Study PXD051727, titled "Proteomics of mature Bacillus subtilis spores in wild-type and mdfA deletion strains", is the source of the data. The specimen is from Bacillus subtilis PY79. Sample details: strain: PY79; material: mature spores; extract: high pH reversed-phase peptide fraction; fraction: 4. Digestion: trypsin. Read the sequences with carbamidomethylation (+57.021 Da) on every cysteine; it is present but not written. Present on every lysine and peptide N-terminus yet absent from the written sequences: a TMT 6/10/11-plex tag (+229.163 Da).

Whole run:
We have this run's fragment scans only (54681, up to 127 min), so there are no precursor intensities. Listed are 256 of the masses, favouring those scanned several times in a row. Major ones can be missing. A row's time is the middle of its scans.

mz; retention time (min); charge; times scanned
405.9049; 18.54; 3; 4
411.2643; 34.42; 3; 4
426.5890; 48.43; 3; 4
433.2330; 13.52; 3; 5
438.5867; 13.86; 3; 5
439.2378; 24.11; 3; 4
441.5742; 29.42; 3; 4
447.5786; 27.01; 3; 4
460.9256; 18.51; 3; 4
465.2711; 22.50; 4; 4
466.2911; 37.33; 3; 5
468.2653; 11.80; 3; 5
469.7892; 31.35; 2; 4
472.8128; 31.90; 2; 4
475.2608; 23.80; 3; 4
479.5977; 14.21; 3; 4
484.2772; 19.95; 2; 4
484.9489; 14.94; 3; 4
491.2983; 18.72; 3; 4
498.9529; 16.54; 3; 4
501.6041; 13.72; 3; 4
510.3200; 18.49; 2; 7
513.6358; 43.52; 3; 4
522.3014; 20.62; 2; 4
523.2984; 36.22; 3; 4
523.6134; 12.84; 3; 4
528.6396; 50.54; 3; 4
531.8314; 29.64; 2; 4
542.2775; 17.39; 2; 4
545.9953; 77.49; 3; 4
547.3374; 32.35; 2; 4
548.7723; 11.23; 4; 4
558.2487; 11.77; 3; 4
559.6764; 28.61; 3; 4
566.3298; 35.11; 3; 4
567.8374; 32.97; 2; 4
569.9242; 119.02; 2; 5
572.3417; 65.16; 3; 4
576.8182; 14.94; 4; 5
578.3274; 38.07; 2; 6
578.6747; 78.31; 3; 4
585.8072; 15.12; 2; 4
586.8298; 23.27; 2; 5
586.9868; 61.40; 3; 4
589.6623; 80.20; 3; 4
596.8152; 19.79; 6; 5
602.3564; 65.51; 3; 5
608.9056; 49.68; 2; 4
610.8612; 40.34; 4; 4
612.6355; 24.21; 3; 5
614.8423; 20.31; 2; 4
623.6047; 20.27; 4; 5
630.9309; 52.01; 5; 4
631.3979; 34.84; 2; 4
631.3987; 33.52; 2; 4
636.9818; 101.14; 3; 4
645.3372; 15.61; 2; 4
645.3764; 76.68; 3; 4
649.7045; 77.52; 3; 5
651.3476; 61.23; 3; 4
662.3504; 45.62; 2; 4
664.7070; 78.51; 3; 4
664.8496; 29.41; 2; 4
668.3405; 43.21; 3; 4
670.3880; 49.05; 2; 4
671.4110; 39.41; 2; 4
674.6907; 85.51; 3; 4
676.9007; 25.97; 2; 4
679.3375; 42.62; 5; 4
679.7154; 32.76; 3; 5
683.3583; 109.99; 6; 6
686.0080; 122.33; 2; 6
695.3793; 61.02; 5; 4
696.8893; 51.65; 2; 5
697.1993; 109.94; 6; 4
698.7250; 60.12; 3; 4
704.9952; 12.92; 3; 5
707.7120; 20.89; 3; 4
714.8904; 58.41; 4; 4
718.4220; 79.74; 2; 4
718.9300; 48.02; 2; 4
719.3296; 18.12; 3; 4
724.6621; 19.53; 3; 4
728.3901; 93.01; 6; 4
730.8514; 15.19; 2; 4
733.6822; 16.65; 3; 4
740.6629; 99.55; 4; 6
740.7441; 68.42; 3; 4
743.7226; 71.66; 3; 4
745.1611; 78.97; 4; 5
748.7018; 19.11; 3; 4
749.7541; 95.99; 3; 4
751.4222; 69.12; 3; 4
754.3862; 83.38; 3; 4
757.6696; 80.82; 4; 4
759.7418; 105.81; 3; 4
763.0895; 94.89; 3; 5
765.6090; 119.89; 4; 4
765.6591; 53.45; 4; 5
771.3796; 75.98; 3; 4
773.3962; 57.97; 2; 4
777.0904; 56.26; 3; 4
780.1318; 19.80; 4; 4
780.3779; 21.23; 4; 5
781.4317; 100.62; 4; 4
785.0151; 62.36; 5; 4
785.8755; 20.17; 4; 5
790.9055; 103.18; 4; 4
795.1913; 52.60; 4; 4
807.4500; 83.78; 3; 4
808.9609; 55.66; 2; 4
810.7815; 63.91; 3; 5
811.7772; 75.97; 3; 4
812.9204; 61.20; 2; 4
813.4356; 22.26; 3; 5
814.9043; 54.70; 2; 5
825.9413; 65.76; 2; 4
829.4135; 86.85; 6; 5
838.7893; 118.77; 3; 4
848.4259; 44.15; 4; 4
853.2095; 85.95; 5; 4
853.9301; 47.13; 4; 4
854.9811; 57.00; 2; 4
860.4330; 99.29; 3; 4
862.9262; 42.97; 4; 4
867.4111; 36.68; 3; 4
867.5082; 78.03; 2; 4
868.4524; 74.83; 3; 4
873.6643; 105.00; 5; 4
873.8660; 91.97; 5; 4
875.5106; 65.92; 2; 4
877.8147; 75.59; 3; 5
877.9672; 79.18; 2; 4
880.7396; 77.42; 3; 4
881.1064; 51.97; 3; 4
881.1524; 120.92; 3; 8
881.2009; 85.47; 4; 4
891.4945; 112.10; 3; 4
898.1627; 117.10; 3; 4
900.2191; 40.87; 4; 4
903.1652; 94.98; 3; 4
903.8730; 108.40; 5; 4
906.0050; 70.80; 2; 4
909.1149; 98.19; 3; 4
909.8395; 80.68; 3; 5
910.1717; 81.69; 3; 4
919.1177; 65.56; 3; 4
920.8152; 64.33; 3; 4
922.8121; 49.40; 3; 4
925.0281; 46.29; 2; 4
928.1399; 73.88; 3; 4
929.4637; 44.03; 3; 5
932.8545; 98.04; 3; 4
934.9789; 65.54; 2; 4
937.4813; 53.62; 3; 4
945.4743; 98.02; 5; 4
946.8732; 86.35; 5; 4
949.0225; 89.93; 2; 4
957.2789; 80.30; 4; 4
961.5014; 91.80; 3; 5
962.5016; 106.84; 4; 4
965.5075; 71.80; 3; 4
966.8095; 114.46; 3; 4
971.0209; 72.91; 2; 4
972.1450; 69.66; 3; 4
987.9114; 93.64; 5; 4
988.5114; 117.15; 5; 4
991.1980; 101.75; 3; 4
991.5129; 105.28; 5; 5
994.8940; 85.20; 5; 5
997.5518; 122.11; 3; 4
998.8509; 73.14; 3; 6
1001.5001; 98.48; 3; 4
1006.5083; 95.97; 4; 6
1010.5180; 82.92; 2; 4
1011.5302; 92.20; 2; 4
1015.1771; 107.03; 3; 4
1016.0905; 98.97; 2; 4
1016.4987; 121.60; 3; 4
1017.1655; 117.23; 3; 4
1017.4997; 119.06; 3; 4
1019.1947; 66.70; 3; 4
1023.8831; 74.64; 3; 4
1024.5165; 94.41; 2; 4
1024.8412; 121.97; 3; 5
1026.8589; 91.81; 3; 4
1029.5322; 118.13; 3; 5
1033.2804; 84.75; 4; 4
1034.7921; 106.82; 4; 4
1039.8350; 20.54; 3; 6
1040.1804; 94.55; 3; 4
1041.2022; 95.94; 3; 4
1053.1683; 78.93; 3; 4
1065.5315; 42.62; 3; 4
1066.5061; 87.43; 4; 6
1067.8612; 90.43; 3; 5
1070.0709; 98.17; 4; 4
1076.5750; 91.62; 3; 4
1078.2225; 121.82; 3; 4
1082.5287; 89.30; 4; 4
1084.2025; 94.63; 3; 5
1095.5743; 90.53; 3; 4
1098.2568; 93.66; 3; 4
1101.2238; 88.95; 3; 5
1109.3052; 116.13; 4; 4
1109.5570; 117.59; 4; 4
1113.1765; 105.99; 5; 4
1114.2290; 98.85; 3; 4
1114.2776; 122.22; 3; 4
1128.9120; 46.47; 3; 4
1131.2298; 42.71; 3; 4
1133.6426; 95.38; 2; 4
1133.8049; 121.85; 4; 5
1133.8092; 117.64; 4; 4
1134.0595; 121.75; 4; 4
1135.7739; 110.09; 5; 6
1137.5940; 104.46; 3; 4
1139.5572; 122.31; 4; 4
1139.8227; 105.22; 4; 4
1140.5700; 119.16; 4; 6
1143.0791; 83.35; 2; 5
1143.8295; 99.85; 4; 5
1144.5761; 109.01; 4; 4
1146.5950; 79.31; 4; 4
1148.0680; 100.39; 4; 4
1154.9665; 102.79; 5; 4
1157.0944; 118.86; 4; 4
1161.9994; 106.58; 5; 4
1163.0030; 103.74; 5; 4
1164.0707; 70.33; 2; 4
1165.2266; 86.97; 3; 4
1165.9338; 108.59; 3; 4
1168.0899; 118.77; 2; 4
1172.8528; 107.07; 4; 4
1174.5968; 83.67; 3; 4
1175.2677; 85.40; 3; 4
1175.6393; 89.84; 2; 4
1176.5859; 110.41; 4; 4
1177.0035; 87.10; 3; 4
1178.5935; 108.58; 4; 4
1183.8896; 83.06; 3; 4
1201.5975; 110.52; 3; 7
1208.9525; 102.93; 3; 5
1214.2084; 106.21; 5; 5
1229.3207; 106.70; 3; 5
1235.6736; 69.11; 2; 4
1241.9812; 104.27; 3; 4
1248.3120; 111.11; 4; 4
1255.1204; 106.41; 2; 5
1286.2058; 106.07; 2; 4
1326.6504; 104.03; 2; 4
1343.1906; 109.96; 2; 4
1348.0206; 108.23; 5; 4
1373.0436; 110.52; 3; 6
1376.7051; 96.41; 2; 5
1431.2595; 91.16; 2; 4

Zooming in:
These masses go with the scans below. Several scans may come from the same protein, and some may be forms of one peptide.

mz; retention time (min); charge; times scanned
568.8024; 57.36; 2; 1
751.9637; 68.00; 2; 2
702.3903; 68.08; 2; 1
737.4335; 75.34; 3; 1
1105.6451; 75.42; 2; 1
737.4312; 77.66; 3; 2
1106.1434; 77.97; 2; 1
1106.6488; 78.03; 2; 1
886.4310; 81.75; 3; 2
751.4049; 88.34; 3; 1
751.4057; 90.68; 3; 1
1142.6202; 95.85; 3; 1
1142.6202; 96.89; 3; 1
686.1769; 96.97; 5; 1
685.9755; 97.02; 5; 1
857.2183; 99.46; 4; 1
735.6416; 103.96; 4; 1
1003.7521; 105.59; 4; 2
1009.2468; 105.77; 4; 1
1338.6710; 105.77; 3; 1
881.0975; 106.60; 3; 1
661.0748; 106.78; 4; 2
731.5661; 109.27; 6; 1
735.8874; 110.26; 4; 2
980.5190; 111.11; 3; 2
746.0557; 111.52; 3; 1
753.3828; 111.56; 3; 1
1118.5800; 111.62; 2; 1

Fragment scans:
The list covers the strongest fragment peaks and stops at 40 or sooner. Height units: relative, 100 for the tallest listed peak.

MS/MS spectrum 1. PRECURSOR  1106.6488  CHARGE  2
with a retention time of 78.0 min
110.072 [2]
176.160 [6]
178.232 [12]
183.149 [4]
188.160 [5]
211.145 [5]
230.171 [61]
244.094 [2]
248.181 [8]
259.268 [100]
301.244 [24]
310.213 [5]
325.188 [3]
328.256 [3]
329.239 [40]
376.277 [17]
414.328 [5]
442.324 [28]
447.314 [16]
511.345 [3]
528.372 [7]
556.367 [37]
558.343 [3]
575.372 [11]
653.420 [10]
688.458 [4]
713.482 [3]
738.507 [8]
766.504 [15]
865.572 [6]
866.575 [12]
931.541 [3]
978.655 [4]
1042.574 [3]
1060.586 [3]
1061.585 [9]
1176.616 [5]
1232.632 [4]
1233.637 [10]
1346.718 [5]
Ion assignments: 376.28 y1 +K, 447.31 y2 +A, 575.37 y3 +Q, 688.46 y4 +I, 931.54 y6 +NE, 1060.59 y7 +E, 1232.63 y9 +GN(+0.98), 329.24 b1 +V, 442.32 b2 +L, 556.37 b3 +N, 653.42 b4 +P, 766.50 b5 +I, 865.57 b6 +V, 978.66 b7 +I, 558.34 y3-NH3, 1042.57 y7-H2O, 301.24 a1, 414.33 a2, 528.37 a3, 738.51 a5, 183.15 int. PI-CO, 211.15 int. PI, 244.09 int. EN, 310.21 int. PIV, 325.19 int. LNP, 230.17 tag ion, 866.58 b6 M+1, 1061.59 y7 M+1, 1233.64 y9 M+1
Putative peptide: VLNPIVIGN(+0.98)ENEIQAK picked at isotope +2
Estimated probability: 90%

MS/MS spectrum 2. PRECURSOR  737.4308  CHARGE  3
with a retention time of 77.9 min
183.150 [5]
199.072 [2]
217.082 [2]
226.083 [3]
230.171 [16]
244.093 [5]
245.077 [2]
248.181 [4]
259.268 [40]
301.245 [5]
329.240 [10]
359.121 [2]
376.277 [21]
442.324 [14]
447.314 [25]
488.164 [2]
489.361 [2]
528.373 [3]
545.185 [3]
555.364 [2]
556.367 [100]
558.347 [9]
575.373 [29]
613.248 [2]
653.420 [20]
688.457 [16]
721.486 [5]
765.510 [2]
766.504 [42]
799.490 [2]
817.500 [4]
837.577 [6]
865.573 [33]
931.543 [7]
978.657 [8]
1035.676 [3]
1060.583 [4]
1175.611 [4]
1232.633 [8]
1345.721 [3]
Ion assignments: 376.28 y1 +K, 447.31 y2 +A, 575.37 y3 +Q, 688.46 y4 +I, 817.50 y5 +E, 931.54 y6 +N, 1060.58 y7 +E, 1175.61 y8 +N(+0.98), 1232.63 y9 +G, 1345.72 y10 +I, 329.24 b1 +V, 442.32 b2 +L, 556.37 b3 +N, 653.42 b4 +P, 766.50 b5 +I, 865.57 b6 +V, 978.66 b7 +I, 1035.68 b8 +G, 558.35 y3-NH3, 799.49 y5-H2O, 301.25 a1, 528.37 a3, 837.58 a6, 217.08 int. N(+0.98)E-CO, 226.08 int. EN-H2O, 244.09 int. EN, 245.08 int. N(+0.98)E, 359.12 int. N(+0.98)EN, 488.16 int. N(+0.98)ENE, 230.17 tag ion
Putative peptide: VLNPIVIGN(+0.98)ENEIQAK
Estimated probability: 98%

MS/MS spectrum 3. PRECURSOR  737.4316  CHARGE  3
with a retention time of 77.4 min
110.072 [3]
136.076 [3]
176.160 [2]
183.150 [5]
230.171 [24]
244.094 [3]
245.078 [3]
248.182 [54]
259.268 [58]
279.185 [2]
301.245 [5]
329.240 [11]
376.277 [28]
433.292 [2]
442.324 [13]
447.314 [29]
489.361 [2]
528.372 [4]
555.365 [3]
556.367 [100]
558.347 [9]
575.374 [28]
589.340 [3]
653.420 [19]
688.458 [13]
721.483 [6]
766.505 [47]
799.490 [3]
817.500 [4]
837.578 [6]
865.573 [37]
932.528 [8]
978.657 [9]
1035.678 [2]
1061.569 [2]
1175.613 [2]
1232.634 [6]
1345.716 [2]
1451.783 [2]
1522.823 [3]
Same precursor as scan 2. A modification may sit on another residue here, which would move the fragments between the two sites. Recurring here: scan 2's y1, y2, y3, y4, y5, y8, y9 and y10.
Ion assignments: 376.28 y1 +K, 447.31 y2 +A, 575.37 y3 +Q, 688.46 y4 +I, 817.50 y5 +E, 932.53 y6 +N(+0.98), 1061.57 y7 +E, 1175.61 y8 +N, 1232.63 y9 +G, 1345.72 y10 +I, 329.24 b1 +V, 442.32 b2 +L, 556.37 b3 +N, 653.42 b4 +P, 766.51 b5 +I, 865.57 b6 +V, 978.66 b7 +I, 1035.68 b8 +G, 1522.82 b12, 558.35 y3-NH3, 799.49 y5-H2O, 301.25 a1, 528.37 a3, 837.58 a6, 244.09 int. NE, 245.08 int. EN(+0.98), 230.17 tag ion
Putative peptide: VLNPIVIGNEN(+0.98)EIQAK
Estimated probability: 99%

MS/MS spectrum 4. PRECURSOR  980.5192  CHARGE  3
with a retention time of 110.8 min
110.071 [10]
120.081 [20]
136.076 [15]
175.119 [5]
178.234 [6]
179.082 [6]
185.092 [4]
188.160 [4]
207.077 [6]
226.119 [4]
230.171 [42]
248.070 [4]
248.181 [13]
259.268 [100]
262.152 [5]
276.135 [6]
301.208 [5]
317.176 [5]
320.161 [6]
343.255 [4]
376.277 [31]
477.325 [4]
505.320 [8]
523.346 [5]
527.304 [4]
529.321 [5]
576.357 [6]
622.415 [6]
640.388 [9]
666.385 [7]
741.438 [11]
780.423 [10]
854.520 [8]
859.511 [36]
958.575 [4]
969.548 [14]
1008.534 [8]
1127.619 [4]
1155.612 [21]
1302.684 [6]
Ion assignments: 376.28 y1 +K, 505.32 y2 +E, 576.36 y3 +A, 859.51 y6 +PSV, 958.58 y7 +V, 301.21 b1 +A, 527.30 b3 +PE, 640.39 b4 +L, 741.44 b5 +T, 854.52 b6 +L, 969.55 b7 +D, 1155.61 b9 +GE, 1302.68 b10 +F, 1127.62 a9, 120.08 F immonium, 230.17 tag ion
Putative peptide: APELTLDGEFQFDAAFVPSVAEK
Estimated probability: 99%

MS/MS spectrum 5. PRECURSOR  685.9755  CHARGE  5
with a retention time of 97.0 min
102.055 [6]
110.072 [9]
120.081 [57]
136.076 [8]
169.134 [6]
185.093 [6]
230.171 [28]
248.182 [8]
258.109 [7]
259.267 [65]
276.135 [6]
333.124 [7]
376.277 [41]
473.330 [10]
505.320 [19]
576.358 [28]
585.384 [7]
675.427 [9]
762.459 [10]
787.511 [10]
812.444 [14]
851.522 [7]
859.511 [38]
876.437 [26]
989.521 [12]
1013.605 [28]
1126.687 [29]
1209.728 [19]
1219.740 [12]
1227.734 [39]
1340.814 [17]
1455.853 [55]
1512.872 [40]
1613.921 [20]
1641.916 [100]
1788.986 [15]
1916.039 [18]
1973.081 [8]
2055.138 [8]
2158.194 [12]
Against scan 4, this peptide measures about 486.31 Da heavier. Recurring here: scan 4's y1, y2, y3 and y6. Moved by the same mass: that scan's b1 to 787.51 (b3 here), b3 to 1013.61 (b5 here), b4 to 1126.69 (b6 here), b5 to 1227.73 (b7 here), b6 to 1340.81 (b8 here).
Ion assignments: 376.28 y1 +K, 505.32 y2 +E, 576.36 y3 +A, 675.43 y4 +V, 762.46 y5 +S, 859.51 y6 +P, 787.51 b3 +EKA, 1013.61 b5 +PE, 1126.69 b6 +L, 1227.73 b7 +T, 1340.81 b8 +L, 1455.85 b9 +D, 1512.87 b10 +G, 1641.92 b11 +E, 1788.99 b12 +F, 1209.73 b7-H2O, 1613.92 a11, 185.09 int. PS, 258.11 int. DAA, 276.14 int. FQ, 102.06 E immonium, 120.08 F immonium, 230.17 tag ion
Putative peptide: EKAPELTLDGEFQFDAAFVPSVAEK
Estimated probability: 99%

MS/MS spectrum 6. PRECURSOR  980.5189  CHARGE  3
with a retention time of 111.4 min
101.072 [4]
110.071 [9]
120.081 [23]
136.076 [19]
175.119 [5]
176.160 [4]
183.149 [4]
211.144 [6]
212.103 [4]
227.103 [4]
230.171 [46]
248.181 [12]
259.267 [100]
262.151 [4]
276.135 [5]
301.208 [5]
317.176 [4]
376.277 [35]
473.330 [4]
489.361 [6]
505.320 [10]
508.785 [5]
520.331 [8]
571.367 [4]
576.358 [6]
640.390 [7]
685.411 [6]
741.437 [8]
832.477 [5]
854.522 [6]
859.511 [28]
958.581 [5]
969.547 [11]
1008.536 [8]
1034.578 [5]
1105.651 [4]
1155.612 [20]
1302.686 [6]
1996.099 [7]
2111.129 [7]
The same precursor as scan 4. The peaks in common include scan 4's b7, b9, b10, y1, y2, y3, y6 and y7.
Ion assignments: 376.28 y1 +K, 505.32 y2 +E, 576.36 y3 +A, 859.51 y6 +PSV, 958.58 y7 +V, 1105.65 y8 +F, 301.21 b1 +A, 640.39 b4 +PEL, 741.44 b5 +T, 854.52 b6 +L, 969.55 b7 +D, 1155.61 b9 +GE, 1302.69 b10 +F, 101.07 Q immonium, 120.08 F immonium, 230.17 tag ion
Putative peptide: APELTLDGEFQFDAAFVPSVAEK
Estimated probability: 99%

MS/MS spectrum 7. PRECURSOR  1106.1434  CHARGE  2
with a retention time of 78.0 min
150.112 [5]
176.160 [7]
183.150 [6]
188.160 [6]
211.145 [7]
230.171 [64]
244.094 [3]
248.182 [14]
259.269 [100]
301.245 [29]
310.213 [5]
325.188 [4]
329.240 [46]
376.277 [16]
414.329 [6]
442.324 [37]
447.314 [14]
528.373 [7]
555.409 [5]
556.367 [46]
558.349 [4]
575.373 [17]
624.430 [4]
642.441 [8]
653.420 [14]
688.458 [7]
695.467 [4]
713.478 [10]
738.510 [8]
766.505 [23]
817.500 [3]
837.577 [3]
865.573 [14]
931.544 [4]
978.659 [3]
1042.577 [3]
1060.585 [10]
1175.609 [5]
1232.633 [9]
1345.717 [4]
Ion assignments: 376.28 y1 +K, 447.31 y2 +A, 575.37 y3 +Q, 688.46 y4 +I, 817.50 y5 +E, 931.54 y6 +N, 1060.59 y7 +E, 1175.61 y8 +N(+0.98), 1232.63 y9 +G, 1345.72 y10 +I, 329.24 b1 +V, 442.32 b2 +L, 556.37 b3 +N, 653.42 b4 +P, 766.51 b5 +I, 865.57 b6 +V, 978.66 b7 +I, 558.35 y3-NH3, 1042.58 y7-H2O, 301.25 a1, 414.33 a2, 528.37 a3, 738.51 a5, 837.58 a6, 183.15 int. PI-CO, 211.15 int. PI, 244.09 int. EN, 310.21 int. PIV, 325.19 int. LNP, 230.17 tag ion
Putative peptide: VLNPIVIGN(+0.98)ENEIQAK picked at isotope +1
Estimated probability: 90%

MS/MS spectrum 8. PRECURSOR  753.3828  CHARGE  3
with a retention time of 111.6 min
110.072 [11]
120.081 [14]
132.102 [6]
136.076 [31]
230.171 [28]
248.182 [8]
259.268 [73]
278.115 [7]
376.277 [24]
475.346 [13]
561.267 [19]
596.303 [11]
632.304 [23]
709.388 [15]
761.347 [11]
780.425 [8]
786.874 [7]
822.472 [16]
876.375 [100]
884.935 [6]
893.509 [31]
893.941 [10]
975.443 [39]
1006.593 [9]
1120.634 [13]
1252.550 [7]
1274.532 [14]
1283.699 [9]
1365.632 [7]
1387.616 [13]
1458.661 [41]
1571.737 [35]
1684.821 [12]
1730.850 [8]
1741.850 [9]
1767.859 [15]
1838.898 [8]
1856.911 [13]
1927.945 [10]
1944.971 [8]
Ion assignments: no assignments
Putative peptide: none found

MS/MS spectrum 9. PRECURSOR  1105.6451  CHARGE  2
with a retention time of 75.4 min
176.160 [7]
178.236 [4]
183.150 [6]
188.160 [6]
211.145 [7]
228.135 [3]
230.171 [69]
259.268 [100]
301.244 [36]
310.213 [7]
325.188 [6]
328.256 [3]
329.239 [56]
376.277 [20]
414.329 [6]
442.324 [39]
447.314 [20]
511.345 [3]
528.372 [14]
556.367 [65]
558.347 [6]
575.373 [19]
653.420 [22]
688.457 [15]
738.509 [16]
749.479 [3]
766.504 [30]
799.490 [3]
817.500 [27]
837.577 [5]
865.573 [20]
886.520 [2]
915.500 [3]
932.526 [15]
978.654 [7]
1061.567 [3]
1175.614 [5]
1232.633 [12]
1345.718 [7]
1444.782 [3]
The same neutral mass as scan 3, in a different charge state, but 2 min earlier. Shared peaks include scan 3's y3, y4, y5, y6, y7, y8, y9 and y10.
Ion assignments: 376.28 y1 +K, 447.31 y2 +A, 575.37 y3 +Q, 688.46 y4 +I, 817.50 y5 +E, 932.53 y6 +N(+0.98), 1061.57 y7 +E, 1175.61 y8 +N, 1232.63 y9 +G, 1345.72 y10 +I, 1444.78 y11 +V, 329.24 b1 +V, 442.32 b2 +L, 556.37 b3 +N, 653.42 b4 +P, 766.50 b5 +I, 865.57 b6 +V, 978.65 b7 +I, 558.35 y3-NH3, 799.49 y5-H2O, 915.50 y6-NH3, 749.48 b5-NH3, 301.24 a1, 414.33 a2, 528.37 a3, 738.51 a5, 837.58 a6, 183.15 int. PI-CO, 211.15 int. PI, 228.14 int. LN, 310.21 int. PIV, 325.19 int. LNP, 230.17 tag ion
Putative peptide: VLNPIVIGNEN(+0.98)EIQAK
Estimated probability: 99%

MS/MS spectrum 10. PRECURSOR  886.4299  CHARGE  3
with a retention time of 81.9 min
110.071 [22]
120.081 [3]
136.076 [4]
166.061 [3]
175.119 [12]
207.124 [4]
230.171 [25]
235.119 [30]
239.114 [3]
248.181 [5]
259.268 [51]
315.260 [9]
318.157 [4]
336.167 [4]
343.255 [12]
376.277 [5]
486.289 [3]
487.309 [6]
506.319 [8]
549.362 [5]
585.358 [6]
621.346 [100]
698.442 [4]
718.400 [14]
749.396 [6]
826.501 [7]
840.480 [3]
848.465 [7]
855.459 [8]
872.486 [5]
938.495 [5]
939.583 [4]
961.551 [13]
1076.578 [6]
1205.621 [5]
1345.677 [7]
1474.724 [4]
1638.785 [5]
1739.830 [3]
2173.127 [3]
Ion assignments: 175.12 y1 +R, 749.40 y6, 848.47 y7 +V, 961.55 y8 +L, 1076.58 y9 +D, 1205.62 y10 +E, 343.26 b1 +I, 506.32 b2 +Y, 621.35 b3 +D, 718.40 b4 +P, 855.46 b5 +H, 1345.68 y12-CH4SO, 1474.72 y13-CH4SO, 938.50 b6-H2O, 315.26 a1, 207.12 int. PH-CO, 235.12 int. PH, 239.11 int. HT, 318.16 int. PHT-H2O, 336.17 int. PHT, 110.07 H immonium, 120.08 F immonium, 136.08 Y immonium, 230.17 tag ion
Putative peptide: IYDPHTYEGM(+15.99)EDLVQAFVER
Estimated probability: 90%
Alternatives: IYDPHTYEGM(+15.99)EDLVAQFVER (10%)
These differ by one swap of neighbours.

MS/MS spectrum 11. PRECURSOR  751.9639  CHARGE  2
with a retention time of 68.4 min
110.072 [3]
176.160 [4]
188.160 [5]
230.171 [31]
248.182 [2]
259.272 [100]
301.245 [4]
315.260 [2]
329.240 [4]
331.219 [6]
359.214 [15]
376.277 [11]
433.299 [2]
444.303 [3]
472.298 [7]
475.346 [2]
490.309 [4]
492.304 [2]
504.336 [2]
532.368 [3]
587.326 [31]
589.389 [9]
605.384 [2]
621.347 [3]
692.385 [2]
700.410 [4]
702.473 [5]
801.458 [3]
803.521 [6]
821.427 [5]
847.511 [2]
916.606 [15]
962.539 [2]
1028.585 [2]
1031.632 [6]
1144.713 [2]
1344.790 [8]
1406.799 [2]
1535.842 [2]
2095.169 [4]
Ion assignments: 376.28 y1 +K, 475.35 y2 +V, 532.37 y3 +G, 589.39 y4 +G, 702.47 y5 +L, 803.52 y6 +T, 916.61 y7 +L, 1031.63 y8 +N(+0.98), 1144.71 y9 +L, 359.21 b1 +E, 472.30 b2 +L, 587.33 b3 +N(+0.98), 700.41 b4 +L, 801.46 b5 +T, 1028.59 b8 +LGG, 331.22 a1, 444.30 a2, 230.17 tag ion
Putative peptide: ELN(+0.98)LTLGGVK
Estimated probability: 99%

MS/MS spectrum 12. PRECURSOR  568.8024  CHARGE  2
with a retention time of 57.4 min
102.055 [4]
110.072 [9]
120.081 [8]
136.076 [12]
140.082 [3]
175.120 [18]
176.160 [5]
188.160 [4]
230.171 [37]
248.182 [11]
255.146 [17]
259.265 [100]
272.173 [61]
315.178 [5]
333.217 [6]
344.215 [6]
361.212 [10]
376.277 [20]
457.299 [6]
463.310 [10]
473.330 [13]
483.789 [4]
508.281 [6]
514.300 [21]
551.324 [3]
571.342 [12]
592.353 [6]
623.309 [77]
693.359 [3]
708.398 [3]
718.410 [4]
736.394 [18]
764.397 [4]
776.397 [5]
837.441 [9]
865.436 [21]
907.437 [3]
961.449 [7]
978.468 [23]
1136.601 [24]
Ion assignments: 175.12 y1 +R, 272.17 y2 +P, 514.30 y4 +IE, 776.40 y6 +FD, 361.21 b1 +M, 508.28 b2 +F, 623.31 b3 +D, 736.39 b4 +I, 865.44 b5 +E, 255.15 y2-NH3, 333.22 a1, 708.40 a4, 837.44 a5, 1136.60 precursor, 102.06 E immonium, 120.08 F immonium, 230.17 tag ion
Putative peptide: MFDIEPR
Estimated probability: 99%

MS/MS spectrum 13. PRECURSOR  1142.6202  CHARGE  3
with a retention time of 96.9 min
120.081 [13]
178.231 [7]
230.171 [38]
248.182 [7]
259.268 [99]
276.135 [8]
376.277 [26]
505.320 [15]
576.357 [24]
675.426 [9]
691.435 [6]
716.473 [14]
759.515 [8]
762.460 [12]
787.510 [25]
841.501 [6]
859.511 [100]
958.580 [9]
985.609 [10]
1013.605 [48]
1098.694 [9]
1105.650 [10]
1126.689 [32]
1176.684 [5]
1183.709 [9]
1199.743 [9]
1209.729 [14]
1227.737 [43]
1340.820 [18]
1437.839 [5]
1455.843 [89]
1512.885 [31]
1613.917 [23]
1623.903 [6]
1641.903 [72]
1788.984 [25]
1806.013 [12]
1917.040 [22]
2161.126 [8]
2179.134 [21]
The same neutral mass as scan 5, in a different charge state and at about the same time. The peaks in common include scan 5's b11, b12, y1, y2, y3, y4, y5 and y6.
Ion assignments: 376.28 y1 +K, 505.32 y2 +E, 576.36 y3 +A, 675.43 y4 +V, 762.46 y5 +S, 859.51 y6 +P, 958.58 y7 +V, 1105.65 y8 +F, 1176.68 y9 +A, 716.47 b2 +EK, 787.51 b3 +A, 1013.61 b5 +PE, 1126.69 b6 +L, 1227.74 b7 +T, 1340.82 b8 +L, 1455.84 b9 +D, 1641.90 b11 +GE, 1788.98 b12 +F, 1917.04 b13 +Q, 2179.13 b15 +FD, 841.50 y6-H2O, 1209.73 b7-H2O, 1437.84 b9-H2O, 1623.90 b11-H2O, 2161.13 b15-H2O, 759.52 a3, 985.61 a5, 1098.69 a6, 1199.74 a7, 1613.92 a11, 276.14 int. FQ, 120.08 F immonium, 230.17 tag ion
Putative peptide: EKAPELTLDGEFQFDAAFVPSVAEK
Estimated probability: 99%

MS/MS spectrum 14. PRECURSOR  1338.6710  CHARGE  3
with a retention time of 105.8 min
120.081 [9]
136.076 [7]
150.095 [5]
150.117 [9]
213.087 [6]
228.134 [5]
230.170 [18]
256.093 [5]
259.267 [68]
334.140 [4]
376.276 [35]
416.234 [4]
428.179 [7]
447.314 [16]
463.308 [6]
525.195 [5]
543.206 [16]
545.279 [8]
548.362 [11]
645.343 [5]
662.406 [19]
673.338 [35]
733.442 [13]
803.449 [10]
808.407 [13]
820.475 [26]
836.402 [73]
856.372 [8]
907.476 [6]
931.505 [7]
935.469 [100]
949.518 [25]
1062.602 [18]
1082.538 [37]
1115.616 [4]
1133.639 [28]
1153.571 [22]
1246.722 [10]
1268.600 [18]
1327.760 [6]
Ion assignments: 376.28 y1 +K, 447.31 y2 +A, 548.36 y3 +T, 662.41 y4 +N, 733.44 y5 +A, 820.48 y6 +S, 949.52 y7 +E, 1062.60 y8 +I, 1133.64 y9 +A, 1246.72 y10 +I, 416.23 b2 +GE, 545.28 b3 +E, 673.34 b4 +Q, 836.40 b5 +Y, 935.47 b6 +V, 1082.54 b7 +F, 1153.57 b8 +A, 1268.60 b9 +D, 803.45 y6-NH3, 931.51 y7-H2O, 645.34 a4, 808.41 a5, 907.48 a6, 213.09 int. PD, 228.13 int. IN, 334.14 int. FAD, 428.18 int. PDSQ, 543.21 int. PDSQD, 120.08 F immonium, 136.08 Y immonium, 230.17 tag ion
Putative peptide: GEEQYVFADCAINIAPDSQDLAEIAIESANTAK picked at isotope +2
Estimated probability: 90%
Alternatives: GEEQYVFADCAIN(+0.98)IAPDSQDLAEIAIESANTAK picked at isotope +1 (5%)
The 1 Da shift has two readings: isotope or deamidation.

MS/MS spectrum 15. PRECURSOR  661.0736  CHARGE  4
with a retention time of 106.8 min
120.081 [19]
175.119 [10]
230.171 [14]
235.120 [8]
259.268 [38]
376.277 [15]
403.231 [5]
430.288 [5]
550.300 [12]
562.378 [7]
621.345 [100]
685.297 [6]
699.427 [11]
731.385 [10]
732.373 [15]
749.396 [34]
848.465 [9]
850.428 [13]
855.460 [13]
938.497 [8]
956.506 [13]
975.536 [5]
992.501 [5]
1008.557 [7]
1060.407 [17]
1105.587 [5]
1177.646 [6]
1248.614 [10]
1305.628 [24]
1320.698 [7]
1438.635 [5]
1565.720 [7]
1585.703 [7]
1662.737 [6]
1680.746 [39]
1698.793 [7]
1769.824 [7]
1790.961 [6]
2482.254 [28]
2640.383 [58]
Compared with scan 10, the neutral mass is about 16.00 Da lighter. Shared peaks include scan 10's b3, b5, y1, y6 and y7.
Ion assignments: 175.12 y1 +R, 403.23 y3 +VE, 550.30 y4 +F, 749.40 y6 +QA, 848.47 y7 +V, 621.35 b3 +IYD, 855.46 b5 +PH, 956.51 b6 +T, 1248.61 b8 +YE, 1305.63 b9 +G, 1565.72 b11 +ME, 1680.75 b12 +D, 731.39 y6-H2O, 732.37 y6-NH3, 1769.82 y15-NH3, 938.50 b6-H2O, 1662.74 b12-H2O, 235.12 int. PH, 685.30 int. PHTYEG, 120.08 F immonium, 230.17 tag ion
Putative peptide: IYDPHTYEGMEDLVQAFVER
Estimated probability: 99%

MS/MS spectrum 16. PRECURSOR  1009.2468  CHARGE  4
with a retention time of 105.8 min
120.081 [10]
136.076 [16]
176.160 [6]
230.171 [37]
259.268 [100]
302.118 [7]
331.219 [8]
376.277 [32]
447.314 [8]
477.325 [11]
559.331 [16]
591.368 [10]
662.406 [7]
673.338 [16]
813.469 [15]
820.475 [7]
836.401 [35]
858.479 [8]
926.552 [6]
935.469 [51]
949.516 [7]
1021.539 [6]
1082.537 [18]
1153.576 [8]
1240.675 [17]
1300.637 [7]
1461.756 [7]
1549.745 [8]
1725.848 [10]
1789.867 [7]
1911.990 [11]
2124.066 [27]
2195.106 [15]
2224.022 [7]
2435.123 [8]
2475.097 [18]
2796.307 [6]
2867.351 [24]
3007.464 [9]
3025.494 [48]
Ion assignments: 376.28 y1 +K, 447.31 y2 +A, 662.41 y4 +NT, 820.48 y6 +SA, 949.52 y7 +E, 1911.99 y16, 2124.07 y18 +PD, 2195.11 y19 +A, 673.34 b4, 836.40 b5 +Y, 935.47 b6 +V, 1082.54 b7 +F, 1153.58 b8 +A, 2475.10 b20, 120.08 F immonium, 136.08 Y immonium, 230.17 tag ion
Putative peptide: GEEQYVFADCAINIAPDSQDLAEIAIESANTAK with a sodium ion in place of a proton (+21.982 Da) (unlocalised)
Estimated probability: 40%

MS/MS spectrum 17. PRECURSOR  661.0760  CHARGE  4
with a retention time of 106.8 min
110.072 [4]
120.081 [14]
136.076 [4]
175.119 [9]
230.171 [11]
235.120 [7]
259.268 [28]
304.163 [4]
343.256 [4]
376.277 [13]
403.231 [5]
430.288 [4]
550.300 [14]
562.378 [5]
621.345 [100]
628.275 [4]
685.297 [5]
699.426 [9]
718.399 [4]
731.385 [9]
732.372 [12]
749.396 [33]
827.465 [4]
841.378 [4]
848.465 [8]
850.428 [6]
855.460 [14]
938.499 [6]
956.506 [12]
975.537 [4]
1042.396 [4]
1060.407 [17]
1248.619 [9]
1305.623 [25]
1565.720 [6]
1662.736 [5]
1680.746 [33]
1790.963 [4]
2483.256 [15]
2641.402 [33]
The same precursor as scan 15 and at about the same time. Recurring here: scan 15's b8, b11, b12, y1, y3, y4, y6 and y7.
Ion assignments: 175.12 y1 +R, 304.16 y2 +E, 403.23 y3 +V, 550.30 y4 +F, 749.40 y6 +QA, 848.47 y7 +V, 343.26 b1 +I, 621.35 b3 +YD, 718.40 b4 +P, 855.46 b5 +H, 956.51 b6 +T, 1248.62 b8 +YE, 1565.72 b11 +GME, 1680.75 b12 +D, 731.39 y6-H2O, 732.37 y6-NH3, 938.50 b6-H2O, 1662.74 b12-H2O, 827.47 a5, 235.12 int. PH, 628.28 int. PHTYE, 685.30 int. PHTYEG, 110.07 H immonium, 120.08 F immonium, 136.08 Y immonium, 230.17 tag ion
Putative peptide: IYDPHTYEGMEDLVQAFVER
Estimated probability: 99%

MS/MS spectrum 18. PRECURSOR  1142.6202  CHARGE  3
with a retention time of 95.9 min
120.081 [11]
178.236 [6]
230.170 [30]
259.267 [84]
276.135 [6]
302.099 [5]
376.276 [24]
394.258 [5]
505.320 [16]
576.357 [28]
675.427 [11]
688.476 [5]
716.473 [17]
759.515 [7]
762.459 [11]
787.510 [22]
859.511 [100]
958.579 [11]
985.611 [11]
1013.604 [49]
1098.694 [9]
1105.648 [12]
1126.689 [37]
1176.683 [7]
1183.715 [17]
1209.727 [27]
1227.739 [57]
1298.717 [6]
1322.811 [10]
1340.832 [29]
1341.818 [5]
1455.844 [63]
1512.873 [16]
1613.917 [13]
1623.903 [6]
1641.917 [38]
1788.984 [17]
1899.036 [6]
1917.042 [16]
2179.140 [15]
The same precursor as scan 13. Shared peaks include scan 13's y2, y3, y4, y5, y6, y7, y8 and y9.
Ion assignments: 376.28 y1 +K, 505.32 y2 +E, 576.36 y3 +A, 675.43 y4 +V, 762.46 y5 +S, 859.51 y6 +P, 958.58 y7 +V, 1105.65 y8 +F, 1176.68 y9 +A, 716.47 b2 +EK, 787.51 b3 +A, 394.26 b3++, 1013.60 b5 +PE, 1126.69 b6 +L, 1227.74 b7 +T, 1340.83 b8 +L, 1455.84 b9 +D, 1512.87 b10 +G, 1641.92 b11 +E, 1788.98 b12 +F, 1917.04 b13 +Q, 2179.14 b15 +FD, 1209.73 b7-H2O, 1322.81 b8-H2O, 1623.90 b11-H2O, 1899.04 b13-H2O, 688.48 a2, 759.52 a3, 985.61 a5, 1098.69 a6, 1613.92 a11, 276.14 int. FQ, 302.10 int. DGE, 120.08 F immonium, 230.17 tag ion
Putative peptide: EKAPELTLDGEFQFDAAFVPSVAEK
Estimated probability: 99%

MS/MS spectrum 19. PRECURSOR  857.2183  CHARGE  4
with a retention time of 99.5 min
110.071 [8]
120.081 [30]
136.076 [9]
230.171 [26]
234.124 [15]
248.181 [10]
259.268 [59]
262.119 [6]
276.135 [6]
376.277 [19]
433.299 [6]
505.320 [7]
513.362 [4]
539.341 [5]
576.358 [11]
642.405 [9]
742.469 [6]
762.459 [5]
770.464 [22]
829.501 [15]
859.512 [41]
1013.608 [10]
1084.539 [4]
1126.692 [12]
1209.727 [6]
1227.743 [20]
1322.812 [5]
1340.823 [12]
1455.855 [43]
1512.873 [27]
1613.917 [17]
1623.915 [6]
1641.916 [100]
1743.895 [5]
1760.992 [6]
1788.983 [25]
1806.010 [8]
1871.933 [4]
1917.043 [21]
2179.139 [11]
The same neutral mass as scan 5, in a different charge state, but 2 min later. The peaks in common include that scan's b10, b11, b12, y1, y2, y3, y5 and y6.
Ion assignments: 376.28 y1 +K, 505.32 y2 +E, 576.36 y3 +A, 762.46 y5 +SV, 859.51 y6 +P, 1013.61 b5, 1126.69 b6 +L, 1227.74 b7 +T, 1340.82 b8 +L, 1455.86 b9 +D, 1512.87 b10 +G, 1641.92 b11 +E, 1788.98 b12 +F, 1917.04 b13 +Q, 2179.14 b15 +FD, 1209.73 b7-H2O, 1322.81 b8-H2O, 1623.92 b11-H2O, 1613.92 a11, 1760.99 a12, 276.14 int. FQ, 120.08 F immonium, 230.17 tag ion
Putative peptide: EKAPELTLDGEFQFDAAFVPSVAEK
Estimated probability: 99%

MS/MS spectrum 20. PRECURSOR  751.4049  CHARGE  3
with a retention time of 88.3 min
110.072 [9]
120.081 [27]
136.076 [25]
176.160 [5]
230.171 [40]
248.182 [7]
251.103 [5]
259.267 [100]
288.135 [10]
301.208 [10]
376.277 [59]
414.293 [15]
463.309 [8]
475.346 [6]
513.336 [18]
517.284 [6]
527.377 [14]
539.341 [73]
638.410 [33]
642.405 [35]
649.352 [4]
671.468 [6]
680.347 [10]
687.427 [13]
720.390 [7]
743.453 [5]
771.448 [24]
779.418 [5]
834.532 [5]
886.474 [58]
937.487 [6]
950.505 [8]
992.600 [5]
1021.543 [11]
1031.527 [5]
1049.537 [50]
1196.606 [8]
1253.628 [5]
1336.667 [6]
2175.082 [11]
Ion assignments: 376.28 y1 +K, 539.34 y2 +Y, 638.41 y3 +V, 301.21 b1 +A, 414.29 b2 +L, 527.38 b3 +L, 642.41 b4 +D, 771.45 b5 +E, 886.47 b6 +N(+0.98), 1049.54 b7 +Y, 1196.61 b8 +F, 1253.63 b9 +G, 834.53 y5-CH4SO, 992.60 y7-CH4SO, 1031.53 b7-H2O, 1336.67 b10-H2O, 743.45 a5, 1021.54 a7, 120.08 F immonium, 136.08 Y immonium, 230.17 tag ion
Putative peptide: ALLDEN(+0.98)YFGTM(+15.99)LVYK
Estimated probability: 99%

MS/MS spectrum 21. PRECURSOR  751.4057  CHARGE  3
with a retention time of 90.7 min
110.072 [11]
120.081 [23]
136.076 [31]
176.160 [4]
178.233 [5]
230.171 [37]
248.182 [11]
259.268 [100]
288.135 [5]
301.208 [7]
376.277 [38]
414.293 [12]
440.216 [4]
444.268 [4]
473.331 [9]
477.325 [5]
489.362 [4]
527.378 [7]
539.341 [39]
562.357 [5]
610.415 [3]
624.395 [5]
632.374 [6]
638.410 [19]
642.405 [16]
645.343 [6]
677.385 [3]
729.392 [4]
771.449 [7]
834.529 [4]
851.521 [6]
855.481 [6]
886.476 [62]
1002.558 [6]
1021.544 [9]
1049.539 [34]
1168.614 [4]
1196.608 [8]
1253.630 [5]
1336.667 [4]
Same precursor as scan 20, but 2 min later. The peaks in common include that scan's b5, b6, b7, b8, b9, y1, y2 and y3.
Ion assignments: 376.28 y1 +K, 539.34 y2 +Y, 638.41 y3 +V, 301.21 b1 +A, 414.29 b2 +L, 527.38 b3 +L, 642.41 b4 +D, 771.45 b5 +E, 886.48 b6 +N(+0.98), 1049.54 b7 +Y, 1196.61 b8 +F, 1253.63 b9 +G, 834.53 y5-CH4SO, 624.40 b4-H2O, 1336.67 b10-H2O, 1021.54 a7, 1168.61 a8, 120.08 F immonium, 136.08 Y immonium, 230.17 tag ion
Putative peptide: ALLDEN(+0.98)YFGTM(+15.99)LVYK
Estimated probability: 99%

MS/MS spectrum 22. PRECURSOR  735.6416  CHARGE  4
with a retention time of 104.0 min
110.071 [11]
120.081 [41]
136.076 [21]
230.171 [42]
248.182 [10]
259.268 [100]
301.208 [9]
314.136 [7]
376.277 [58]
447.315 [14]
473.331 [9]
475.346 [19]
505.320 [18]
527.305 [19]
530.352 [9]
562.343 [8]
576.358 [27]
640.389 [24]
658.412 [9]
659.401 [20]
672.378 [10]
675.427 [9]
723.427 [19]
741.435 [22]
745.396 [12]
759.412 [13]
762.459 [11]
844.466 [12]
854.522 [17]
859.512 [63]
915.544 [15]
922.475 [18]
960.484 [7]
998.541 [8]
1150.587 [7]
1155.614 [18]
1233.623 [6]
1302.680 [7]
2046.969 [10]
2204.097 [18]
Same neutral mass as scan 4, in a different charge state, but 7 min earlier. Shared peaks include that scan's b5, b6, b9, b10, y1, y2, y3 and y6.
Ion assignments: 376.28 y1 +K, 505.32 y2 +E, 576.36 y3 +A, 675.43 y4 +V, 762.46 y5 +S, 859.51 y6 +P, 1150.59 y19++, 301.21 b1 +A, 527.31 b3 +PE, 640.39 b4 +L, 741.44 b5 +T, 854.52 b6 +L, 1155.61 b9 +DGE, 1302.68 b10 +F, 723.43 b5-H2O, 120.08 F immonium, 230.17 tag ion
Putative peptide: APELTLDGEFQFDAAFVPSVAEK
Estimated probability: 99%

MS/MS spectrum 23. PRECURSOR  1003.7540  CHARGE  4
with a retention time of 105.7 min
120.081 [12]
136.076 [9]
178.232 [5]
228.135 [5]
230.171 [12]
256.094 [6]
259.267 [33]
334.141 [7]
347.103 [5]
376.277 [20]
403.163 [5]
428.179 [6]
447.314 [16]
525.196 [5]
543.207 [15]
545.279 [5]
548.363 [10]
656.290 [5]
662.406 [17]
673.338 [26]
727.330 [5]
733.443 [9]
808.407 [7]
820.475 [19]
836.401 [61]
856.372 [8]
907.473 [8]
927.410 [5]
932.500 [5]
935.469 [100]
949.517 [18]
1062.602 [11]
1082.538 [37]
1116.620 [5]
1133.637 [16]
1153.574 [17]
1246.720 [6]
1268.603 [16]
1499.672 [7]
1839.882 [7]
Ion assignments: 376.28 y1 +K, 447.31 y2 +A, 548.36 y3 +T, 662.41 y4 +N, 733.44 y5 +A, 820.48 y6 +S, 949.52 y7 +E, 1062.60 y8 +I, 1133.64 y9 +A, 1246.72 y10 +I, 545.28 b3 +GEE, 673.34 b4 +Q, 836.40 b5 +Y, 935.47 b6 +V, 1082.54 b7 +F, 1153.57 b8 +A, 1268.60 b9 +D, 1499.67 b11 +CA, 1839.88 b14 +INI, 932.50 y7-NH3, 1116.62 y9-NH3, 808.41 a5, 907.47 a6, 228.14 int. IN, 334.14 int. FAD, 347.10 int. ADC, 428.18 int. PDSQ, 543.21 int. PDSQD, 656.29 int. PDSQDL, 120.08 F immonium, 136.08 Y immonium, 230.17 tag ion
Putative peptide: GEEQYVFADCAINIAPDSQDLAEIAIESANTAK
Estimated probability: 99%

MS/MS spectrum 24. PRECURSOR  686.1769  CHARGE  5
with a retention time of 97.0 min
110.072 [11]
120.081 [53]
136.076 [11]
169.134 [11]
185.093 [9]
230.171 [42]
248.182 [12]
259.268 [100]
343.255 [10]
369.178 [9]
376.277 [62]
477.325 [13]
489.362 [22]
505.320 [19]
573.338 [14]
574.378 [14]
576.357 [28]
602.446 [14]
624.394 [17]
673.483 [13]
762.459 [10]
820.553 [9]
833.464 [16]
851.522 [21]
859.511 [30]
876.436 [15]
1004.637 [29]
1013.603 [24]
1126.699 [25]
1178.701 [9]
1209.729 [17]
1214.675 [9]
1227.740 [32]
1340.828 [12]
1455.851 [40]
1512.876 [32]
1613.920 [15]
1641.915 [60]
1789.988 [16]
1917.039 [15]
Ion assignments: 376.28 y1 +K, 505.32 y2 +E, 576.36 y3 +A, 762.46 y5 +SV, 859.51 y6 +P, 1013.60 b5, 1126.70 b6 +L, 1227.74 b7 +T, 1340.83 b8 +L, 1455.85 b9 +D, 1512.88 b10 +G, 1641.92 b11 +E, 1917.04 b13 +FQ, 1209.73 b7-H2O, 1613.92 a11, 185.09 int. PS, 120.08 F immonium, 230.17 tag ion
Putative peptide: EKAPELTLDGEFQFDAAFVPSVAEK picked at isotope +1
Estimated probability: 99%

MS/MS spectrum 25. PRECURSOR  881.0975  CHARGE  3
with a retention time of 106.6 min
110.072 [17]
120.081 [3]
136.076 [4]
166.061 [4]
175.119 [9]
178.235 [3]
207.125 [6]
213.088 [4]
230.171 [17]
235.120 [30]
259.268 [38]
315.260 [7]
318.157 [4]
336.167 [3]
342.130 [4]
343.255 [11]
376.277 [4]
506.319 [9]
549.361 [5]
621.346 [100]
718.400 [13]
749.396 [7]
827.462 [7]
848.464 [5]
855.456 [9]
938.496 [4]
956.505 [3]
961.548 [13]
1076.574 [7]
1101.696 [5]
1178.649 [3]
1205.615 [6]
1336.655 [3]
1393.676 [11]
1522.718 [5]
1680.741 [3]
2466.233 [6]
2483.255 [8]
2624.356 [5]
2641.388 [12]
Same neutral mass as scan 17, at another charge and at about the same time. Recurring here: that scan's b3, b4, b5, b6, b12, y1, y6 and y7.
Ion assignments: 175.12 y1 +R, 749.40 y6, 848.46 y7 +V, 961.55 y8 +L, 1076.57 y9 +D, 1205.62 y10 +E, 1336.66 y11 +M, 1393.68 y12 +G, 1522.72 y13 +E, 343.26 b1 +I, 506.32 b2 +Y, 621.35 b3 +D, 718.40 b4 +P, 855.46 b5 +H, 956.51 b6 +T, 1680.74 b12, 938.50 b6-H2O, 315.26 a1, 827.46 a5, 207.13 int. PH-CO, 213.09 int. DP, 235.12 int. PH, 318.16 int. PHT-H2O, 336.17 int. PHT, 110.07 H immonium, 120.08 F immonium, 136.08 Y immonium, 230.17 tag ion
Putative peptide: IYDPHTYEGMEDLVQAFVER
Estimated probability: 90%
Alternatives: IYDPHTYEGMEDLVAQFVER (10%)
These differ by one swap of neighbours.

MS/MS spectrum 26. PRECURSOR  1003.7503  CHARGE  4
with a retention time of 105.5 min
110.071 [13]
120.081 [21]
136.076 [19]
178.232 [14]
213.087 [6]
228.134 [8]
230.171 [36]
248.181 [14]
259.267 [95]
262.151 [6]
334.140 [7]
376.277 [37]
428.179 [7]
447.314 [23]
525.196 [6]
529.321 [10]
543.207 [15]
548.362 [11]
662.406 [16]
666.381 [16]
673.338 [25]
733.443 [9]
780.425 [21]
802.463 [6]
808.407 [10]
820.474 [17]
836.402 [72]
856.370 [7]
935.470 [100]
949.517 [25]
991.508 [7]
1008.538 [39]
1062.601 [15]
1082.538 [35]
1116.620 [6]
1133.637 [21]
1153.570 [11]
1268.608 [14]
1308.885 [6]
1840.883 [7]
Same precursor as scan 23 and at about the same time. Recurring here: scan 23's y2, y3, y4, y5, y6, y7, y8 and y9.
Ion assignments: 376.28 y1 +K, 447.31 y2 +A, 548.36 y3 +T, 662.41 y4 +N, 733.44 y5 +A, 820.47 y6 +S, 949.52 y7 +E, 1062.60 y8 +I, 1133.64 y9 +A, 673.34 b4, 836.40 b5 +Y, 935.47 b6 +V, 1082.54 b7 +F, 1153.57 b8 +A, 1268.61 b9 +D, 802.46 y6-H2O, 1116.62 y9-NH3, 808.41 a5, 213.09 int. PD, 228.13 int. IN, 334.14 int. FAD, 428.18 int. PDSQ, 543.21 int. PDSQD, 120.08 F immonium, 136.08 Y immonium, 230.17 tag ion
Putative peptide: GEEQYVFADCAINIAPDSQDLAEIAIESANTAK
Estimated probability: 90%

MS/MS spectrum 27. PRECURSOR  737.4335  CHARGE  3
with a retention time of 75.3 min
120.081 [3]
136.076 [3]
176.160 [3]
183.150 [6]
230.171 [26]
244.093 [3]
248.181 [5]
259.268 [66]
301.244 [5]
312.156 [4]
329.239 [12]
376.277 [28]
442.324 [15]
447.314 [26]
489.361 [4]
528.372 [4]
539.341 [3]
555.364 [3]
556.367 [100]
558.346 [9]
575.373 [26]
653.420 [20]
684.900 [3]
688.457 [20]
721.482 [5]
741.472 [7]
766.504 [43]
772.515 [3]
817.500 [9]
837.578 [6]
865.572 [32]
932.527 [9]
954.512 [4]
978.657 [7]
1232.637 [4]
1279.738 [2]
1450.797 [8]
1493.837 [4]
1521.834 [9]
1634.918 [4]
The same neutral mass as scan 9, in a different charge state and at about the same time. The peaks in common include scan 9's b7, y1, y2, y3, y4, y5, y6 and y9.
Ion assignments: 376.28 y1 +K, 447.31 y2 +A, 575.37 y3 +Q, 688.46 y4 +I, 817.50 y5 +E, 932.53 y6 +N(+0.98), 1232.64 y9 +GNE, 329.24 b1 +V, 442.32 b2 +L, 556.37 b3 +N, 653.42 b4 +P, 766.50 b5 +I, 865.57 b6 +V, 978.66 b7 +I, 558.35 y3-NH3, 539.34 b3-NH3, 301.24 a1, 528.37 a3, 837.58 a6, 244.09 int. NE, 230.17 tag ion
Putative peptide: VLNPIVIGNEN(+0.98)EIQAK
Estimated probability: 90%
Alternatives: VLNPIVIGN(+0.98)ENEIQAK (10%)
The fragments leave the site open.

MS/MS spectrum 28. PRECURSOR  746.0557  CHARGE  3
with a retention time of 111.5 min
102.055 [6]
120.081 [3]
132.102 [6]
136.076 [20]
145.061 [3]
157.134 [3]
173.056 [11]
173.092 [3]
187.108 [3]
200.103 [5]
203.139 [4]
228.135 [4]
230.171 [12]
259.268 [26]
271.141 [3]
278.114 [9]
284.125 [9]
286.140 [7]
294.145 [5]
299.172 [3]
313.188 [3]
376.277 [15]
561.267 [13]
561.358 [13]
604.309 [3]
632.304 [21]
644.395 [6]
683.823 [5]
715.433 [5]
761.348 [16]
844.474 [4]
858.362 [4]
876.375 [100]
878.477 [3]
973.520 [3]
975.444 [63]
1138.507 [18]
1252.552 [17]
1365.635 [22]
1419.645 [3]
Ion assignments: 132.10 y1 +L, 203.14 y2 +A, 561.27 b3 +GCN, 632.30 b4 +A, 761.35 b5 +E, 876.38 b6 +D, 975.44 b7 +V, 1138.51 b8 +Y, 1252.55 b9 +N, 1365.64 b10 +L, 313.19 y3-H2O, 858.36 b6-H2O, 1419.65 b11-NH3, 604.31 a4, 173.09 int. TA, 200.10 int. AQ, 228.14 int. NL, 271.14 int. AAQ, 278.11 int. YN, 299.17 int. NLA, 102.06 E immonium, 136.08 Y immonium, 230.17 tag ion
Putative peptide: GCNAEDVYNLALITAAQAL
Estimated probability: 99%

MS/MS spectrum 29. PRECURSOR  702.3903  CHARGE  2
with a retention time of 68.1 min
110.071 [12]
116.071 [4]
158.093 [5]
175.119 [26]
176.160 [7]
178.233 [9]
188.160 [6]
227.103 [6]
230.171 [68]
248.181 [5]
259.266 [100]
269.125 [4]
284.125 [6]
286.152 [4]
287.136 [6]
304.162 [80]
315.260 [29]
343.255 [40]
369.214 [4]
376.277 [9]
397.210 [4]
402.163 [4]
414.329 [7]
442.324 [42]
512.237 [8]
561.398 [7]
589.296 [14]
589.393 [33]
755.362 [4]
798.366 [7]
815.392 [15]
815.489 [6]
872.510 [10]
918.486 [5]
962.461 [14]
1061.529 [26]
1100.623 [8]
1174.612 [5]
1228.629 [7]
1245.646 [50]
Ion assignments: 175.12 y1 +R, 304.16 y2 +E, 589.30 y5 +GLD, 815.39 y7 +PE, 962.46 y8 +F, 1061.53 y9 +V, 343.26 b1 +I, 442.32 b2 +V, 589.39 b3 +F, 815.49 b5 +PE, 872.51 b6 +G, 1100.62 b8 +LD, 158.09 y1-NH3, 286.15 y2-H2O, 287.14 y2-NH3, 402.16 y3-NH3, 798.37 y7-NH3, 315.26 a1, 414.33 a2, 561.40 a3, 227.10 int. PE, 284.13 int. PEG, 397.21 int. PEGL, 512.24 int. PEGLD, 230.17 tag ion
Putative peptide: IVFPEGLDER
Estimated probability: 99%

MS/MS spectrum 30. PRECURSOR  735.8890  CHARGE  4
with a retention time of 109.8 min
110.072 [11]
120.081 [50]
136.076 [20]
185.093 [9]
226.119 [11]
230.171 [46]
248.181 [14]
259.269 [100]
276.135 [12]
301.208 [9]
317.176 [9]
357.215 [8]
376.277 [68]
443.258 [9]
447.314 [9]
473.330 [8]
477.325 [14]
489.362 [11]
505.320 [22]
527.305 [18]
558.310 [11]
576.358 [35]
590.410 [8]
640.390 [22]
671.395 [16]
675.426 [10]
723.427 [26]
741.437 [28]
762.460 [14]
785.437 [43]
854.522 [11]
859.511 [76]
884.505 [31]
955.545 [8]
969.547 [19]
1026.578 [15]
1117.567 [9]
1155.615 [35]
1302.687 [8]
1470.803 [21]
Ion assignments: 376.28 y1 +K, 505.32 y2 +E, 576.36 y3 +A, 675.43 y4 +V, 762.46 y5 +S, 859.51 y6 +P, 301.21 b1 +A, 527.31 b3 +PE, 640.39 b4 +L, 741.44 b5 +T, 854.52 b6 +L, 969.55 b7 +D, 1026.58 b8 +G, 1155.62 b9 +E, 1302.69 b10 +F, 723.43 b5-H2O, 185.09 int. PS, 276.14 int. FQ, 120.08 F immonium, 230.17 tag ion
Putative peptide: APELTLDGEFQFDAAFVPSVAEK picked at isotope +1
Estimated probability: 75%
Alternatives: APELTLDGEFQ(+0.98)FDAAFVPSVAEK (20%)
The 1 Da shift has two readings: isotope or deamidation.

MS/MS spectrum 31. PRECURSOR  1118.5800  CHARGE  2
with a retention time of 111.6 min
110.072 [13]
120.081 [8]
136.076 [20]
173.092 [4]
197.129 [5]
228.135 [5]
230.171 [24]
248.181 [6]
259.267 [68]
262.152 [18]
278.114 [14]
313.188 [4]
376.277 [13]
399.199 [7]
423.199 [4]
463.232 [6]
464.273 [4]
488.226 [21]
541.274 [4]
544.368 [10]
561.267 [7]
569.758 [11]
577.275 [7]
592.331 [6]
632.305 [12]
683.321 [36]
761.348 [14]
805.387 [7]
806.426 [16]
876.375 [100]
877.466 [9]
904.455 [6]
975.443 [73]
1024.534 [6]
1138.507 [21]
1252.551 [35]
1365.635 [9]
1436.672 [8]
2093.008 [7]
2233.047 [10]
Same neutral mass as scan 28, at another charge and at about the same time. The peaks in common include that scan's b3, b4, b5, b6, b7, b8, b9 and b10.
Ion assignments: 561.27 b3 +GCN, 632.31 b4 +A, 761.35 b5 +E, 876.38 b6 +D, 975.44 b7 +V, 1138.51 b8 +Y, 1252.55 b9 +N, 1365.64 b10 +L, 1436.67 b11 +A, 313.19 y3-H2O, 173.09 int. TA, 228.14 int. NL, 278.11 int. YN, 136.08 Y immonium, 230.17 tag ion
Putative peptide: GCNAEDVYNLALITAAQAL
Estimated probability: 99%

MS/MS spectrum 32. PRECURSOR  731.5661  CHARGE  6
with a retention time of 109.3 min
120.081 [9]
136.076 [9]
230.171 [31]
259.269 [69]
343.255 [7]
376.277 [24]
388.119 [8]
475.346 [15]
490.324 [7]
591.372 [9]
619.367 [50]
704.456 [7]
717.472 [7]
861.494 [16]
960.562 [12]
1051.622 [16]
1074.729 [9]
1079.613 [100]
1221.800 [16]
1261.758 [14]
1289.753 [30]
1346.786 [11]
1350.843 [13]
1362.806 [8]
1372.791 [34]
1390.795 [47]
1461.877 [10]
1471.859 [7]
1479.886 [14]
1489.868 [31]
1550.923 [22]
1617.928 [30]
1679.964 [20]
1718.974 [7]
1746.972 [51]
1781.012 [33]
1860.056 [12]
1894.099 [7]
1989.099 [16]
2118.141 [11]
Ion assignments: no assignments
Putative peptide: unidentified
Several fragments fit a peptide of similar m/z: EEAYKPLTVQELEEM(+15.99)LNITEAEEFKELVK (6+, m/z 731.74): 376.28 y1, 475.35 y2, 717.47 y4, 1074.73 y5, 1079.61 b5, 1221.80 y6, 1289.75 b7, 1350.84 y7, 1390.80 b8, 1479.89 y8, 1489.87 b9, 1550.92 y9, 1617.93 b10, 1679.96 y10, 1746.97 b11, 1781.01 y11, 1860.06 b12, 1894.10 y12, 1989.10 b13, 2118.14 b14

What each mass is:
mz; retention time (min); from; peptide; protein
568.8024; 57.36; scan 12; MFDIEPR; pta
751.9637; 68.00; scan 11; ELN(+0.98)LTLGGVK; pta
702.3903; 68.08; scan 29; IVFPEGLDER; pta
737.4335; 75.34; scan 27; VLNPIVIGNEN(+0.98)EIQAK (site uncertain); pta
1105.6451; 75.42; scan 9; VLNPIVIGNEN(+0.98)EIQAK; pta
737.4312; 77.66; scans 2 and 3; VLNPIVIGNEN(+0.98)EIQAK; pta
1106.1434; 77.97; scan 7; VLNPIVIGN(+0.98)ENEIQAK picked at isotope +1; pta
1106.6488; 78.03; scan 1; VLNPIVIGN(+0.98)ENEIQAK picked at isotope +2; pta
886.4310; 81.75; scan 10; IYDPHTYEGM(+15.99)EDLVQAFVER; pta
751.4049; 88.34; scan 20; ALLDEN(+0.98)YFGTM(+15.99)LVYK; pta
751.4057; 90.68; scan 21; ALLDEN(+0.98)YFGTM(+15.99)LVYK; pta
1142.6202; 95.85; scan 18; EKAPELTLDGEFQFDAAFVPSVAEK; pta
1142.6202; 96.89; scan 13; EKAPELTLDGEFQFDAAFVPSVAEK; pta
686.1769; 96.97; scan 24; EKAPELTLDGEFQFDAAFVPSVAEK picked at isotope +1; pta
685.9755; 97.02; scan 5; EKAPELTLDGEFQFDAAFVPSVAEK; pta
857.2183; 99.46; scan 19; EKAPELTLDGEFQFDAAFVPSVAEK; pta
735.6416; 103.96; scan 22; APELTLDGEFQFDAAFVPSVAEK; pta
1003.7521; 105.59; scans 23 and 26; GEEQYVFADCAINIAPDSQDLAEIAIESANTAK; pta
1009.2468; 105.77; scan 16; GEEQYVFADCAINIAPDSQDLAEIAIESANTAK + a sodium ion in place of a proton (+21.982 Da) (site open) (only a guess); pta, if the peptide is right
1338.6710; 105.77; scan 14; GEEQYVFADCAINIAPDSQDLAEIAIESANTAK picked at isotope +2; pta
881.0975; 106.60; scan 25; IYDPHTYEGMEDLVQAFVER; pta
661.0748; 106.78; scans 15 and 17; IYDPHTYEGMEDLVQAFVER; pta
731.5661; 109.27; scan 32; unlabelled; -
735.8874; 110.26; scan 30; APELTLDGEFQFDAAFVPSVAEK picked at isotope +1 (uncertain); pta
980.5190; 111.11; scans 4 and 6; APELTLDGEFQFDAAFVPSVAEK; pta
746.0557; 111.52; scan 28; GCNAEDVYNLALITAAQAL; pta
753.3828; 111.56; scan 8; unlabelled; -
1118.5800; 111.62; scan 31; GCNAEDVYNLALITAAQAL; pta

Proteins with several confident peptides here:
- Scans 1, 2, 3, 4, 5, 6, 7, 9, 10, 11, 12, 13, 14, 15, 17, 18, 19, 20, 21, 22, 23, 24, 25, 26, 27, 28, 29, 30 and 31: 10 peptides of Phosphate acetyltransferase (pta, P39646). These scans cover residues 19-28, 41-56, 59-88, 101-115, 158-197, 226-250 and 305-323 of its 323 residues. Scan 16 may belong here too.